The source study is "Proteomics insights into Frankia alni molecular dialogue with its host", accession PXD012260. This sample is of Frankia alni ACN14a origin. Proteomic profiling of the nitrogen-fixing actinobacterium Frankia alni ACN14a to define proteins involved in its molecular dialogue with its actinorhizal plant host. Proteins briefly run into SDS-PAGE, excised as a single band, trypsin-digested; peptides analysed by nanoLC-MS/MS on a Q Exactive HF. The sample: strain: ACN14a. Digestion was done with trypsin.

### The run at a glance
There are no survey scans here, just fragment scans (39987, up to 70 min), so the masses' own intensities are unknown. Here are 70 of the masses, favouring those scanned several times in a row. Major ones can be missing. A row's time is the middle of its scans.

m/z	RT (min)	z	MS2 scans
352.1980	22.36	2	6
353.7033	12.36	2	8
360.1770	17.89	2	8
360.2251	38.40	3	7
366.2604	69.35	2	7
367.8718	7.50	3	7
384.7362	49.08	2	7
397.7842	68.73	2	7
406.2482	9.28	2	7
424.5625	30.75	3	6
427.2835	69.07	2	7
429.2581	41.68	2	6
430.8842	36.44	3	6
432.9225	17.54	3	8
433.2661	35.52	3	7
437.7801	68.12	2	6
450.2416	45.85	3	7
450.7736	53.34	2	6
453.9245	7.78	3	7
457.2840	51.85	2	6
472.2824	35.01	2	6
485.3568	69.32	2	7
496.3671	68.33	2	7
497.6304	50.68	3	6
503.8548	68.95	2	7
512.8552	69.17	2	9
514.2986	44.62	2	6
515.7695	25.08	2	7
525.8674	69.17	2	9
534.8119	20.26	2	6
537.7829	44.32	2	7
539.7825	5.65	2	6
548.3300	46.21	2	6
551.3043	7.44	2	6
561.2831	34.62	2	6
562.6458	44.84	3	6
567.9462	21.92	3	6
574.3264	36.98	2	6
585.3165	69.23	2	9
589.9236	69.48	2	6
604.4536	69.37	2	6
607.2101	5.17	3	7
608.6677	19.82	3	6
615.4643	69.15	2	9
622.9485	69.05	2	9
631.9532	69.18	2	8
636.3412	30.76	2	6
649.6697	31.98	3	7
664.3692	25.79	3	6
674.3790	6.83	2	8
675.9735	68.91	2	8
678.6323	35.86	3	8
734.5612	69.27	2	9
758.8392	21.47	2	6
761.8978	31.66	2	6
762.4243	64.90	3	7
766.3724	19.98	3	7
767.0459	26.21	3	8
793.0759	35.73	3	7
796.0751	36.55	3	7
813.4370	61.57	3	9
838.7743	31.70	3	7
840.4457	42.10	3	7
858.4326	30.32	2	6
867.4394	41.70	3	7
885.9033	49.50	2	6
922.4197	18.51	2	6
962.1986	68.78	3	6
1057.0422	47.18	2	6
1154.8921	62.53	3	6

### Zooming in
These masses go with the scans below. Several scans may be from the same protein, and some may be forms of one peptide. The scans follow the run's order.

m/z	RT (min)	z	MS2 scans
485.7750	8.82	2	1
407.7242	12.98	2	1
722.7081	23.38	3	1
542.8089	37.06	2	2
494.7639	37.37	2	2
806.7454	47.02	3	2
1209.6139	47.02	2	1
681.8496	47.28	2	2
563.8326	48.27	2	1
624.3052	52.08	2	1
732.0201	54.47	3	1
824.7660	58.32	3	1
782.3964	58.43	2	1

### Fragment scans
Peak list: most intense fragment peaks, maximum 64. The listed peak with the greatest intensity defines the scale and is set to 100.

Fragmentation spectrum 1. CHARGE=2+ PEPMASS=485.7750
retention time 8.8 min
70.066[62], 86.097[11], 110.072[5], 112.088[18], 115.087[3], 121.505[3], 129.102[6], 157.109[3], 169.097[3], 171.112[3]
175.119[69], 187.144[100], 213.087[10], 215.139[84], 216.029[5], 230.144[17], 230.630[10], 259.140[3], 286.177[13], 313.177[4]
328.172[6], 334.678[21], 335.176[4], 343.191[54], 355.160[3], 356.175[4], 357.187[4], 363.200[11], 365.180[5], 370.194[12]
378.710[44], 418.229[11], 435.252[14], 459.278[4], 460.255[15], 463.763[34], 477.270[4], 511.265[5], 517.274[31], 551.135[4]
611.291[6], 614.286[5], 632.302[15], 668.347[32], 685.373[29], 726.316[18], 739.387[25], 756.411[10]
What each peak is:
mz,ion
175.119,y1
459.278,y3
685.373,y5
343.191,y5++
756.411,y6
378.710,y6++
435.252,y7++
215.139,b2
286.177,b3
157.109,y1-H2O
668.347,y5-NH3
334.678,y5-NH3++
739.387,y6-NH3
370.194,y6-NH3++
187.144,a2
169.097,int(AP)
355.160,int(PEQ)
511.265,int(PEQR)
70.066,imm(P)
86.097,imm(L/I)
112.088,imm(R-NH3)
Peptide: TLAPEQRR
Probability: 0.98
Source protein: Thiolase, lipid-transfer protein (FRAAL3848, Q0RJ24)
Further peaks fit a co-eluting peptide: GNRPADDPDGPSTR [z=3] - b3 328.172, y3 363.200, y4 460.255, y5 517.274, b6 611.291, y6 632.302, b7 726.316

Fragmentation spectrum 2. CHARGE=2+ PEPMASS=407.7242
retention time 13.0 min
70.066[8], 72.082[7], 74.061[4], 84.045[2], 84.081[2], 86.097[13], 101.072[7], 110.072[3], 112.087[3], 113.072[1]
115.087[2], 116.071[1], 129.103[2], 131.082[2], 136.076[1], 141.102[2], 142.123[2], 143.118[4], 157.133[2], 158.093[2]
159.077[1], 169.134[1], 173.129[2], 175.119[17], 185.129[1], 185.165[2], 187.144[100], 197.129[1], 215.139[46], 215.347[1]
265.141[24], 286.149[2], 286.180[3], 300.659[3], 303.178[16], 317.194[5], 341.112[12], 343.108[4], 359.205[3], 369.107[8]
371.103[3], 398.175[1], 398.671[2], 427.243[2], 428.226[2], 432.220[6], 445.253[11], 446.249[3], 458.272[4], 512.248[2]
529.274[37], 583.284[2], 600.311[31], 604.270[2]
Against scan 1, this peptide measures about 156.10 Da lighter. Recurring here: scan 1's b2 and y1. Moved by the same mass, divided by the ion's charge: that scan's y3 to 303.178 (y2 here), y5 to 529.274 (y4 here), y5++ to 265.141 (y4++ here), y6 to 600.311 (y5 here), y6++ to 300.659 (y5++ here).
What each peak is:
mz,ion
175.119,y1
303.178,y2
432.220,y3
529.274,y4
265.141,y4++
600.311,y5
300.659,y5++
215.139,b2
158.093,y1-NH3
286.149,y2-NH3
512.248,y4-NH3
583.284,y5-NH3
197.129,b2-H2O
74.061,a1
187.144,a2
157.133,int(LA-CO)
185.129,int(LA)
70.066,imm(P)
84.045,imm(E-H2O)
86.097,imm(L/I)
101.072,imm(Q)
112.087,imm(R-NH3)
Peptide: TLAPEQR
Probability: 0.98
Source protein: Thiolase, lipid-transfer protein (FRAAL3848, Q0RJ24)

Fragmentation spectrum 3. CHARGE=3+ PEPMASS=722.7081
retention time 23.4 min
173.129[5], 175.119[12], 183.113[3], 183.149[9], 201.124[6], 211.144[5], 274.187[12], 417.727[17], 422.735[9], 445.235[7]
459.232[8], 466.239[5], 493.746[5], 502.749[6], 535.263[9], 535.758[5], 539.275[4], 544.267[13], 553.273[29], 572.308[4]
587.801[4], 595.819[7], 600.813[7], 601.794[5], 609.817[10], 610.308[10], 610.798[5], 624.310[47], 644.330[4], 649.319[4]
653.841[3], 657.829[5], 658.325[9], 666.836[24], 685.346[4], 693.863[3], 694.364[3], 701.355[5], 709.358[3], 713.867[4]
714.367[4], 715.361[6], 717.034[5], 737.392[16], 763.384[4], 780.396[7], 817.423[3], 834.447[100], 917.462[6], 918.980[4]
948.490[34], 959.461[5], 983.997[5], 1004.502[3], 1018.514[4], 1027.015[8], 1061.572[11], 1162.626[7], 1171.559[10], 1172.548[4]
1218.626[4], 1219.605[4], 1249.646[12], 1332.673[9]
What each peak is:
mz,ion
175.119,y1
466.239,y3
553.273,y4
624.310,y5
737.392,y6
834.447,y7
417.727,y7++
948.490,y8
1061.572,y9
1162.626,y10
1249.646,y11
693.863,y12++
918.980,y16++
1027.015,y18++
201.124,b2
572.308,b5
709.358,b6
780.396,b7
917.462,b8
459.232,b8++
1004.502,b9
502.749,b9++
1218.626,b11
609.817,b11++
1332.673,b12
666.836,b12++
715.361,b13++
535.263,y4-H2O
817.423,y7-NH3
685.346,y12-NH3++
1018.514,y18-NH3++
183.113,b2-H2O
763.384,b7-NH3
493.746,b9-H2O++
544.267,b10-H2O++
600.813,b11-H2O++
657.829,b12-H2O++
658.325,b12-NH3++
173.129,a2
717.034,precursor-NH3+++
183.149,int(PL-CO)
211.144,int(PL)
694.364,y12++ isotope
Peptide: ISEKNHAHSTLNPLASYQR
Probability: 0.99
Source protein: Thiolase, lipid-transfer protein (FRAAL3848, Q0RJ24)

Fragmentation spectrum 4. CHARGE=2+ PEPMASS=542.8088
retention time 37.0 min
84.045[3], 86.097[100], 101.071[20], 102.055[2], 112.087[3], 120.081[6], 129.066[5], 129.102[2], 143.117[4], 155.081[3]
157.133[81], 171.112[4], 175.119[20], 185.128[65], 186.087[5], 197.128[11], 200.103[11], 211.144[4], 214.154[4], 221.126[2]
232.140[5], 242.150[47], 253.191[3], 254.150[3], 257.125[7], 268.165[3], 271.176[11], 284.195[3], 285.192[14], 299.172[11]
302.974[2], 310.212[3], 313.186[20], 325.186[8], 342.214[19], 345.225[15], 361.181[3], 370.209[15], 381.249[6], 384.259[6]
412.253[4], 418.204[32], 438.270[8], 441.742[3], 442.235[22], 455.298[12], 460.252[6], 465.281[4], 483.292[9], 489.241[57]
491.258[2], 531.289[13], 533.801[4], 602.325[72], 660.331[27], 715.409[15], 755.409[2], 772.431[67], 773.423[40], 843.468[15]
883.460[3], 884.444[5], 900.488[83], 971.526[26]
What each peak is:
mz,ion
175.119,y1
361.181,y3
418.204,y4
489.241,y5
602.325,y6
715.409,y7
772.431,y8
843.468,y9
900.488,y10
971.526,y11
185.128,b2
242.150,b3
313.186,b4
370.209,b5
483.292,b6
755.409,y8-NH3
883.460,y10-NH3
441.742,y10-H2O++
442.235,y10-NH3++
465.281,b6-H2O
157.133,a2
214.154,a3
285.192,a4
342.214,a5
455.298,a6
533.801,precursor-H2O++
101.071,int(AG-CO)
129.066,int(AG)
143.117,int(GL-CO)
171.112,int(GL)
186.087,int(GAG)
200.103,int(AGA)
257.125,int(AGAG)
284.195,int(GLL)
299.172,int(GAGL)
84.045,imm(E-H2O)
86.097,imm(L/I)
102.055,imm(E)
112.087,imm(R-NH3)
Peptide: LAGAGLLAGGER
Probability: 0.99
Source protein: Thiolase, lipid-transfer protein (FRAAL3848, Q0RJ24)

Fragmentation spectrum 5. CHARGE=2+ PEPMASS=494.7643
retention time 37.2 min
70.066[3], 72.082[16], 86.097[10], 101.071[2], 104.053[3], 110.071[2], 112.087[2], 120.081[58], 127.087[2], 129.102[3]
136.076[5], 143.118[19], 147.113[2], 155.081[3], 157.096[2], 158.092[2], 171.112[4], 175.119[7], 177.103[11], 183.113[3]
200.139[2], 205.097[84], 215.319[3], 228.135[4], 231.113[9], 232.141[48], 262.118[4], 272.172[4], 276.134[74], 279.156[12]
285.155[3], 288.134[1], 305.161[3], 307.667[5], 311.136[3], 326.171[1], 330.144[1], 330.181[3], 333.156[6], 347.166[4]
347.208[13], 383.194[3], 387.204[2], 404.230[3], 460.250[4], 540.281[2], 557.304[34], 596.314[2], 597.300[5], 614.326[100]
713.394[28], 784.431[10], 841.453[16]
What each peak is:
mz,ion
175.119,y1
232.141,y2
347.166,y3
460.250,y4
557.304,y5
279.156,y5++
614.326,y6
307.667,y6++
713.394,y7
784.431,y8
841.453,y9
205.097,b2
276.134,b3
158.092,y1-NH3
330.144,y3-NH3
540.281,y5-NH3
596.314,y6-H2O
597.300,y6-NH3
177.103,a2
127.087,int(GP-CO)
129.102,int(VG-CO)
143.118,int(AV-CO)
155.081,int(GP)
157.096,int(VG)
171.112,int(AV)
228.135,int(GAV)
285.155,int(GAVG)
326.171,int(PLD)
383.194,int(GPLD)
70.066,imm(P)
72.082,imm(V)
86.097,imm(L/I)
112.087,imm(R-NH3)
120.081,imm(F)
Peptide: FGAVGPLDGR
Probability: 0.99
Source protein: Thiolase, lipid-transfer protein (FRAAL3848, Q0RJ24)

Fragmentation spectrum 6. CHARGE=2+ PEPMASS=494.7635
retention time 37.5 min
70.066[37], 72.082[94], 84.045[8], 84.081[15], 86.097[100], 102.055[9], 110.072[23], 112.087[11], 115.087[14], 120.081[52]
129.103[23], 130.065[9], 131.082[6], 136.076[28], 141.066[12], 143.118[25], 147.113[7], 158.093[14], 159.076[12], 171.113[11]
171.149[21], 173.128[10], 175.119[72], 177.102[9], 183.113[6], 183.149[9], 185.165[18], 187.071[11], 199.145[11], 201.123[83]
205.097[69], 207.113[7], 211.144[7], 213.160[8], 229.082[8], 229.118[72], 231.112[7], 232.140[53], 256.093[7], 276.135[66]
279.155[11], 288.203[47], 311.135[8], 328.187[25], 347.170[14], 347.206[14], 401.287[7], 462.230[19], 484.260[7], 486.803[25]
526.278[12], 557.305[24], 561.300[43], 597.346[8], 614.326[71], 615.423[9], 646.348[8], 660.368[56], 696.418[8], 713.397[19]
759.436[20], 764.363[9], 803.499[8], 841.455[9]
The same precursor as scan 5 and at about the same time. The peaks in common include that scan's y1, y2, y3, y5, y5++, y6, y7 and y9.
What each peak is:
mz,ion
175.119,y1
232.140,y2
347.170,y3
557.305,y5
279.155,y5++
614.326,y6
713.397,y7
841.455,y9
205.097,b2
276.135,b3
158.093,y1-NH3
177.102,a2
143.118,int(AV-CO)
171.113,int(AV)
183.149,int(PL-CO)
211.144,int(PL)
70.066,imm(P)
72.082,imm(V)
86.097,imm(L/I)
112.087,imm(R-NH3)
120.081,imm(F)
Peptide: FGAVGPLDGR
Probability: 0.99
Source protein: Thiolase, lipid-transfer protein (FRAAL3848, Q0RJ24)
Further peaks fit a co-eluting peptide: DLVVVTADR [z=2] - b2 229.118, b3 328.187, y4 462.230, y5 561.300, y6 660.368, y7 759.436

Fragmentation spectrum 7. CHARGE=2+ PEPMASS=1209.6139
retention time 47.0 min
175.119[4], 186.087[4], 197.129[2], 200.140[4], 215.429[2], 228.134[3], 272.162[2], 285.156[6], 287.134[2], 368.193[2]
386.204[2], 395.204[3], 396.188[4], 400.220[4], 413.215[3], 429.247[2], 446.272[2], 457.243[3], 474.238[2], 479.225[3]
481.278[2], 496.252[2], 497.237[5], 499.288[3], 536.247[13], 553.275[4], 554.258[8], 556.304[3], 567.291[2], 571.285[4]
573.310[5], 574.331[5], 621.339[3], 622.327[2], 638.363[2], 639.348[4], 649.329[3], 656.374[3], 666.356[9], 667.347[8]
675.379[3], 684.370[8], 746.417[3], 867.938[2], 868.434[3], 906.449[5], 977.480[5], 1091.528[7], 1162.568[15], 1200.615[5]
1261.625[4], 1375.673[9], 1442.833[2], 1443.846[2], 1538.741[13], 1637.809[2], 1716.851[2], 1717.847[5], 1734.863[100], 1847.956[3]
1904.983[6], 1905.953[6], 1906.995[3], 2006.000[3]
What each peak is:
mz,ion
175.119,y1
446.272,y4
574.331,y6
675.379,y7
746.417,y8
906.449,y9
977.480,y10
1091.528,y11
1162.568,y12
1261.625,y13
1375.673,y14
1538.741,y15
1637.809,y16
1734.863,y17
867.938,y17++
1847.956,y18
1904.983,y19
2006.000,y20
228.134,b2
285.156,b3
413.215,b4
571.285,b6
684.370,b7
429.247,y4-NH3
1716.851,y17-H2O
1717.847,y17-NH3
395.204,b4-H2O
396.188,b4-NH3
496.252,b5-H2O
497.237,b5-NH3
553.275,b6-H2O
554.258,b6-NH3
666.356,b7-H2O
667.347,b7-NH3
200.140,a2
656.374,a7
1200.615,precursor-H2O++
186.087,int(GQ)
197.129,int(PV)
272.162,int(TGI)
287.134,int(GQT)
386.204,int(VGQT)
400.220,int(QTGI)
474.238,int(PVYN)
868.434,y17++ isotope
Peptide: QVGQTGIPVYNVANAC[Carbamidomethyl]ATGATAVR
Probability: 0.99
Source protein: Thiolase, lipid-transfer protein (FRAAL3848, Q0RJ24)

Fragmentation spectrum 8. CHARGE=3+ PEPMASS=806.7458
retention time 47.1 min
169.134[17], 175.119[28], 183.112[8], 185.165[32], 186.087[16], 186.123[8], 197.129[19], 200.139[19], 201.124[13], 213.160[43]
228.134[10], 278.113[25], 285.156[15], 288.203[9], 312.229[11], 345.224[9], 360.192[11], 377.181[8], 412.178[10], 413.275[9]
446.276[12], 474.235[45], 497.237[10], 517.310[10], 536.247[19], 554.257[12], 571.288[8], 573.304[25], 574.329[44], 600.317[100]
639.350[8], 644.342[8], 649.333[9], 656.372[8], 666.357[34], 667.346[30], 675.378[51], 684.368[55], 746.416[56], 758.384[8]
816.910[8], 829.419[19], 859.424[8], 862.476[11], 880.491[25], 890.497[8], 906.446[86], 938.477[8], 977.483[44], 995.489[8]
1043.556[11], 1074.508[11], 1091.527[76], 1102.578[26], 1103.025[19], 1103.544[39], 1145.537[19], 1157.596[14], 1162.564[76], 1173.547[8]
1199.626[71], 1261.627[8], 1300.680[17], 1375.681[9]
Same neutral mass as scan 7, in a different charge state and at about the same time. The peaks in common include scan 7's y7, y8, y9, y10, y11, y12, y13 and y14.
What each peak is:
mz,ion
175.119,y1
345.224,y3
446.276,y4
517.310,y5
574.329,y6
675.378,y7
746.416,y8
906.446,y9
977.483,y10
1091.527,y11
1162.564,y12
1261.627,y13
1375.681,y14
228.134,b2
285.156,b3
571.288,b6
684.368,b7
880.491,b9
1043.556,b10
1157.596,b11
1074.508,y11-NH3
1145.537,y12-NH3
859.424,y17-NH3++
497.237,b5-NH3
554.257,b6-NH3
666.357,b7-H2O
667.346,b7-NH3
862.476,b9-H2O
200.139,a2
656.372,a7
169.134,int(PV-CO)
186.087,int(GQ)
197.129,int(PV)
278.113,int(YN)
360.192,int(PVY)
377.181,int(VYN)
474.235,int(PVYN)
573.304,int(PVYNV)
644.342,int(PVYNVA)
Peptide: QVGQTGIPVYNVANAC[Carbamidomethyl]ATGATAVR
Probability: 0.99
Source protein: Thiolase, lipid-transfer protein (FRAAL3848, Q0RJ24)

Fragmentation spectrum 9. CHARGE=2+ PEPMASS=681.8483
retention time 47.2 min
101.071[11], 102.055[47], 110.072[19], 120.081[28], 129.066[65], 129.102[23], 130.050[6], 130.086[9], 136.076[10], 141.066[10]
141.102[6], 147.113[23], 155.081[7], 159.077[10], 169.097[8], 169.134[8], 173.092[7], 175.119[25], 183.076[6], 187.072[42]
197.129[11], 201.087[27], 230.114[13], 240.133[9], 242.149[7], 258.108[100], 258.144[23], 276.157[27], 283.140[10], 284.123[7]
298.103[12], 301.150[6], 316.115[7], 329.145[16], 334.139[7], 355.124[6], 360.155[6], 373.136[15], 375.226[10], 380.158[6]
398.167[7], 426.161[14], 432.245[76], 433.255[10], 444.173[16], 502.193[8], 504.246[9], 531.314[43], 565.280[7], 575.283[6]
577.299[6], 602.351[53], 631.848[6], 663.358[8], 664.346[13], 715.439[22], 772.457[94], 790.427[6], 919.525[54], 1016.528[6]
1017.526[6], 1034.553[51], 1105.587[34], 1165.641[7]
What each peak is:
mz,ion
147.113,y1
276.157,y2
375.226,y3
432.245,y4
531.314,y5
602.351,y6
715.439,y7
772.457,y8
919.525,y9
1034.553,y10
1105.587,y11
129.066,b2
258.108,b3
329.145,b4
444.173,b5
129.102,y1-H2O
130.086,y1-NH3
258.144,y2-H2O
1017.526,y10-NH3
426.161,b5-H2O
101.071,a2
230.114,a3
301.150,a4
159.077,int(GE-CO)
173.092,int(EA-CO)
183.076,int(EA-H2O)
187.072,int(GE)
201.087,int(EA)
242.149,int(GLA)
298.103,int(EAD-H2O)
316.115,int(EAD)
334.139,int(ADF)
373.136,int(GEAD)
102.055,imm(E)
120.081,imm(F)
Peptide: AGEADFGLAVGVEK
Probability: 0.99
Source protein: Thiolase, lipid-transfer protein (FRAAL3848, Q0RJ24)

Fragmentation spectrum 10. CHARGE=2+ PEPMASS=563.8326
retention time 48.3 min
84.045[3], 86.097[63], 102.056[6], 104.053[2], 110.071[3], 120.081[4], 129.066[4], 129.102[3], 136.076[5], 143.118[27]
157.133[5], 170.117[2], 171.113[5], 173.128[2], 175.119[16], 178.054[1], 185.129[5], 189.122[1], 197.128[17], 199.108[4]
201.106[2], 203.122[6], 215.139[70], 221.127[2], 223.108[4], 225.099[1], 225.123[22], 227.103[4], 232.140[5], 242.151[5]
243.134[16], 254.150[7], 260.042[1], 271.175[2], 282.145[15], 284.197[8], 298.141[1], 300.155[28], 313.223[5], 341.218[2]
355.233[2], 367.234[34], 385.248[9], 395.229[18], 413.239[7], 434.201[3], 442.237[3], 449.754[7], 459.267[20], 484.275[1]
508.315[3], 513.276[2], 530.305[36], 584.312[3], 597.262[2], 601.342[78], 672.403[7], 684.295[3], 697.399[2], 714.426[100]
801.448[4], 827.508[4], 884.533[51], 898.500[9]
What each peak is:
mz,ion
175.119,y1
459.267,y4
530.305,y5
601.342,y6
714.426,y7
827.508,y8
884.533,y9
243.134,b2
300.155,b3
413.239,b4
271.175,y2-NH3
442.237,y4-NH3
513.276,y5-NH3
584.312,y6-NH3
697.399,y7-NH3
225.123,b2-H2O
282.145,b3-H2O
395.229,b4-H2O
508.315,b5-H2O
102.056,a1
215.139,a2
385.248,a4
129.066,int(AG)
143.118,int(IG-CO)
157.133,int(LA-CO)
171.113,int(IG)
185.129,int(LA)
284.197,int(IGI)
355.233,int(GILA)
84.045,imm(E-H2O)
86.097,imm(L/I)
Peptide: EIGILAAGNLR
Probability: 0.99
Source protein: Thiolase, lipid-transfer protein (FRAAL3848, Q0RJ24)

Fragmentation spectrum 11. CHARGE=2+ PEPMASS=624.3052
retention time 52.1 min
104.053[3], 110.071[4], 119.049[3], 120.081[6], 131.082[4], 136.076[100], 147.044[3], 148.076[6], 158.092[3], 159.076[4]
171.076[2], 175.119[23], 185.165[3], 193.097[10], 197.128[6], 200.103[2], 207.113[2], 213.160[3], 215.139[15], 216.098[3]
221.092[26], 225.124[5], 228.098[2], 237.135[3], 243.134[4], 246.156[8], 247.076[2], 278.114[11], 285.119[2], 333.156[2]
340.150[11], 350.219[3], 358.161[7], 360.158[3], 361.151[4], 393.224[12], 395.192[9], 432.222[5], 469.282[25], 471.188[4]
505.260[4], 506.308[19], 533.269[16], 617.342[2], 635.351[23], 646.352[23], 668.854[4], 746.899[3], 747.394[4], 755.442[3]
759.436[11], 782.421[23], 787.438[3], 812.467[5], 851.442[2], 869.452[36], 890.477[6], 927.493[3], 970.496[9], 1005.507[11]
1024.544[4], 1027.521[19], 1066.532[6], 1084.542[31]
What each peak is:
mz,ion
175.119,y1
246.156,y2
393.224,y3
506.308,y4
635.351,y5
782.421,y6
869.452,y7
970.496,y8
1027.521,y9
1084.542,y10
221.092,b2
278.114,b3
158.092,y1-NH3
617.342,y5-H2O
851.442,y7-H2O
505.260,y9-H2O++
1066.532,y10-H2O
361.151,b4-H2O
193.097,a2
131.082,int(GT-CO)
159.076,int(GT)
215.139,int(EL-CO)
216.098,int(GGT)
225.124,int(EL-H2O)
243.134,int(EL)
120.081,imm(F)
136.076,imm(Y)
Peptide: YGGTSFELFAR
Probability: 0.99
Source protein: Thiolase, lipid-transfer protein (FRAAL3848, Q0RJ24)

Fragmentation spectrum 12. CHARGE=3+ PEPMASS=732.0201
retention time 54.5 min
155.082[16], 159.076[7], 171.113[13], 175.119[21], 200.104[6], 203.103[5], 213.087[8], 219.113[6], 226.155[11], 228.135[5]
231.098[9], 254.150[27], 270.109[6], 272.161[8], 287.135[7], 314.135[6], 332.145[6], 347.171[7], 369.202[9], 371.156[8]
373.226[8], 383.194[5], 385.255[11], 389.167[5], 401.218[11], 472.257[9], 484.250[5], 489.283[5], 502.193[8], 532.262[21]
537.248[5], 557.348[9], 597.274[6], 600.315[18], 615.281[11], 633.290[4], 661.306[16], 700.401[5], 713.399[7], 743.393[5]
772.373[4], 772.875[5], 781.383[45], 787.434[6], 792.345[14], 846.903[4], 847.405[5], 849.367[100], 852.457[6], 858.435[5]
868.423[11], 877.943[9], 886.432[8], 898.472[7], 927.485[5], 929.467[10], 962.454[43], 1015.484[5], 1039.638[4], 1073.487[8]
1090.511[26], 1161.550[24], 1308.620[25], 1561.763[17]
What each peak is:
mz,ion
175.119,y1
369.202,y3
532.262,y4
661.306,y5
792.345,y6
849.367,y7
962.454,y8
1090.511,y9
1161.550,y10
1308.620,y11
1561.763,y14
781.383,y14++
846.903,y15++
171.113,b2
272.161,b3
633.290,b6
886.432,b9
1073.487,y9-NH3
537.248,y9-NH3++
772.373,y14-H2O++
772.875,y14-NH3++
254.150,b3-H2O
383.194,b4-H2O
615.281,b6-H2O
868.423,b9-H2O
1015.484,b10-H2O
858.435,a9
155.082,int(PG)
159.076,int(GT)
200.104,int(AQ)
203.103,int(TE-CO)
213.087,int(TE-H2O)
219.113,int(FA)
231.098,int(TE)
314.135,int(TET-H2O)
332.145,int(TET)
347.171,int(FAQ)
389.167,int(GTET)
401.218,int(PGVF)
472.257,int(PGVFA)
600.315,int(PGVFAQ)
847.405,y15++ isotope
Peptide: IGTETMPGVFAQIGMEYGHR
Probability: 0.99
Source protein: Thiolase, lipid-transfer protein (FRAAL3848, Q0RJ24)

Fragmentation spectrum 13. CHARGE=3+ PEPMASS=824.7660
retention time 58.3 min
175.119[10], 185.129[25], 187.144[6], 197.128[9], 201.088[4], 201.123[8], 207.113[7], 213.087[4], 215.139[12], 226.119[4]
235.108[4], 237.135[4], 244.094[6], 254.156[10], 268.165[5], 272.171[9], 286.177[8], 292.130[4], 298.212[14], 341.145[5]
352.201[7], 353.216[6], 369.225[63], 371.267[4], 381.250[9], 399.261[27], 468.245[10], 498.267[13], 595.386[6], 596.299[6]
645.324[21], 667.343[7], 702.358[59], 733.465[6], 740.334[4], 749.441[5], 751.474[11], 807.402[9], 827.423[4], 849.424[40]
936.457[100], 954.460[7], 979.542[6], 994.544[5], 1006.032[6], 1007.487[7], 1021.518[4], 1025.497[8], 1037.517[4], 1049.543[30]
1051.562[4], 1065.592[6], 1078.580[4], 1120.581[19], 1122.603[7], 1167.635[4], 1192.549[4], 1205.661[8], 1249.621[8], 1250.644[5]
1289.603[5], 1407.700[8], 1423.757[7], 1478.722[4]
What each peak is:
mz,ion
272.171,y2
369.225,y3
498.267,y4
702.358,y6
849.424,y7
936.457,y8
1049.543,y9
1120.581,y10
1249.621,y11
1407.700,y13
1478.722,y14
1037.517,y20++
185.129,b2
298.212,b3
399.261,b4
595.386,b6
751.474,b8
994.544,b10
1065.592,b11
1122.603,b12
1423.757,b15
352.201,y3-NH3
381.250,b4-H2O
733.465,b8-H2O
1205.661,b13-H2O
371.267,a4
187.144,int(LT-CO)
197.128,int(PV)
201.088,int(EA)
201.123,int(IS)
207.113,int(SF-CO)
215.139,int(LT)
235.108,int(SF)
244.094,int(DQ)
268.165,int(ALT-H2O)
286.177,int(ALT)
292.130,int(SFG)
353.216,int(PVGV)
468.245,int(PVGVD)
Peptide: LALTPVGVDQAGTEAISFGFEPRP
Probability: 0.99
Source protein: DUF35 domain-containing protein (FRAAL3847, Q0RJ25)

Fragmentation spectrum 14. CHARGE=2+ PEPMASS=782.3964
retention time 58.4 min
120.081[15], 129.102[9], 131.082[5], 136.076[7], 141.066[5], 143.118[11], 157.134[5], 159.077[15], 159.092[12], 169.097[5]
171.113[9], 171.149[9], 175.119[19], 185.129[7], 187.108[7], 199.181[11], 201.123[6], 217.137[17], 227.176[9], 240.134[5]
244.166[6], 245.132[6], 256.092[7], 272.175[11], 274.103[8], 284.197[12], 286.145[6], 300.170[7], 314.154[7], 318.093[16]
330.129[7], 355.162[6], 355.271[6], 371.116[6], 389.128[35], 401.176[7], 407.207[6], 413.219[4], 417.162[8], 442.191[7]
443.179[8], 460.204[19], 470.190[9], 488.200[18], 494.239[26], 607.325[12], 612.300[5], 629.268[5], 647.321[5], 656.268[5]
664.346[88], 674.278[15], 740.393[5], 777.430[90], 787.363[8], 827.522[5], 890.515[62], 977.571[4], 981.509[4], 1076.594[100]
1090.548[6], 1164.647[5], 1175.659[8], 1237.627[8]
What each peak is:
mz,ion
175.119,y1
407.207,y3
494.239,y4
607.325,y5
664.346,y6
777.430,y7
890.515,y8
1076.594,y9
1175.659,y10
159.077,b2
274.103,b3
389.128,b4
488.200,b5
674.278,b6
787.363,b7
647.321,y6-NH3
141.066,b2-H2O
256.092,b3-H2O
470.190,b5-H2O
656.268,b6-H2O
131.082,a2
460.204,a5
143.118,int(LG-CO)
171.113,int(LG)
199.181,int(IL-CO)
201.123,int(IS)
227.176,int(IL)
272.175,int(WI-CO)
284.197,int(ILG)
300.170,int(WI)
318.093,int(SDD)
330.129,int(DDV)
417.162,int(SDDV)
159.092,imm(W)
Peptide: ASDDVWILGISMTR
Probability: 0.99
Source protein: Thiolase, lipid-transfer protein (FRAAL3848, Q0RJ24)

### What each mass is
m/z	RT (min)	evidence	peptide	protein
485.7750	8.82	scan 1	TLAPEQRR	Thiolase, lipid-transfer protein (Q0RJ24)
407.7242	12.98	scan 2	TLAPEQR	Thiolase, lipid-transfer protein (Q0RJ24)
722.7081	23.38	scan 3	ISEKNHAHSTLNPLASYQR	Thiolase, lipid-transfer protein (Q0RJ24)
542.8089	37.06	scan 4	LAGAGLLAGGER	Thiolase, lipid-transfer protein (Q0RJ24)
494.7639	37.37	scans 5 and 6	FGAVGPLDGR	Thiolase, lipid-transfer protein (Q0RJ24)
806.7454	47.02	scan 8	QVGQTGIPVYNVANAC[Carbamidomethyl]ATGATAVR	Thiolase, lipid-transfer protein (Q0RJ24)
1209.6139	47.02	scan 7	QVGQTGIPVYNVANAC[Carbamidomethyl]ATGATAVR	Thiolase, lipid-transfer protein (Q0RJ24)
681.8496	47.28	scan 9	AGEADFGLAVGVEK	Thiolase, lipid-transfer protein (Q0RJ24)
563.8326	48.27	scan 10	EIGILAAGNLR	Thiolase, lipid-transfer protein (Q0RJ24)
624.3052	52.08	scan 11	YGGTSFELFAR	Thiolase, lipid-transfer protein (Q0RJ24)
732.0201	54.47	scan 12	IGTETMPGVFAQIGMEYGHR	Thiolase, lipid-transfer protein (Q0RJ24)
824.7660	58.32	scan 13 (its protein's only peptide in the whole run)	LALTPVGVDQAGTEAISFGFEPRP	DUF35 domain-containing protein (Q0RJ25) (rests on one peptide)
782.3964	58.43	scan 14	ASDDVWILGISMTR	Thiolase, lipid-transfer protein (Q0RJ24)

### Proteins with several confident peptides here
- Scans 1, 2, 3, 4, 5, 6, 7, 8, 9, 10, 11, 12 and 14: 11 peptides of Thiolase, lipid-transfer protein (FRAAL3848, Q0RJ24). These scans cover residues 2-15, 45-55, 67-90, 98-123, 136-195 and 237-244 of its 400 residues.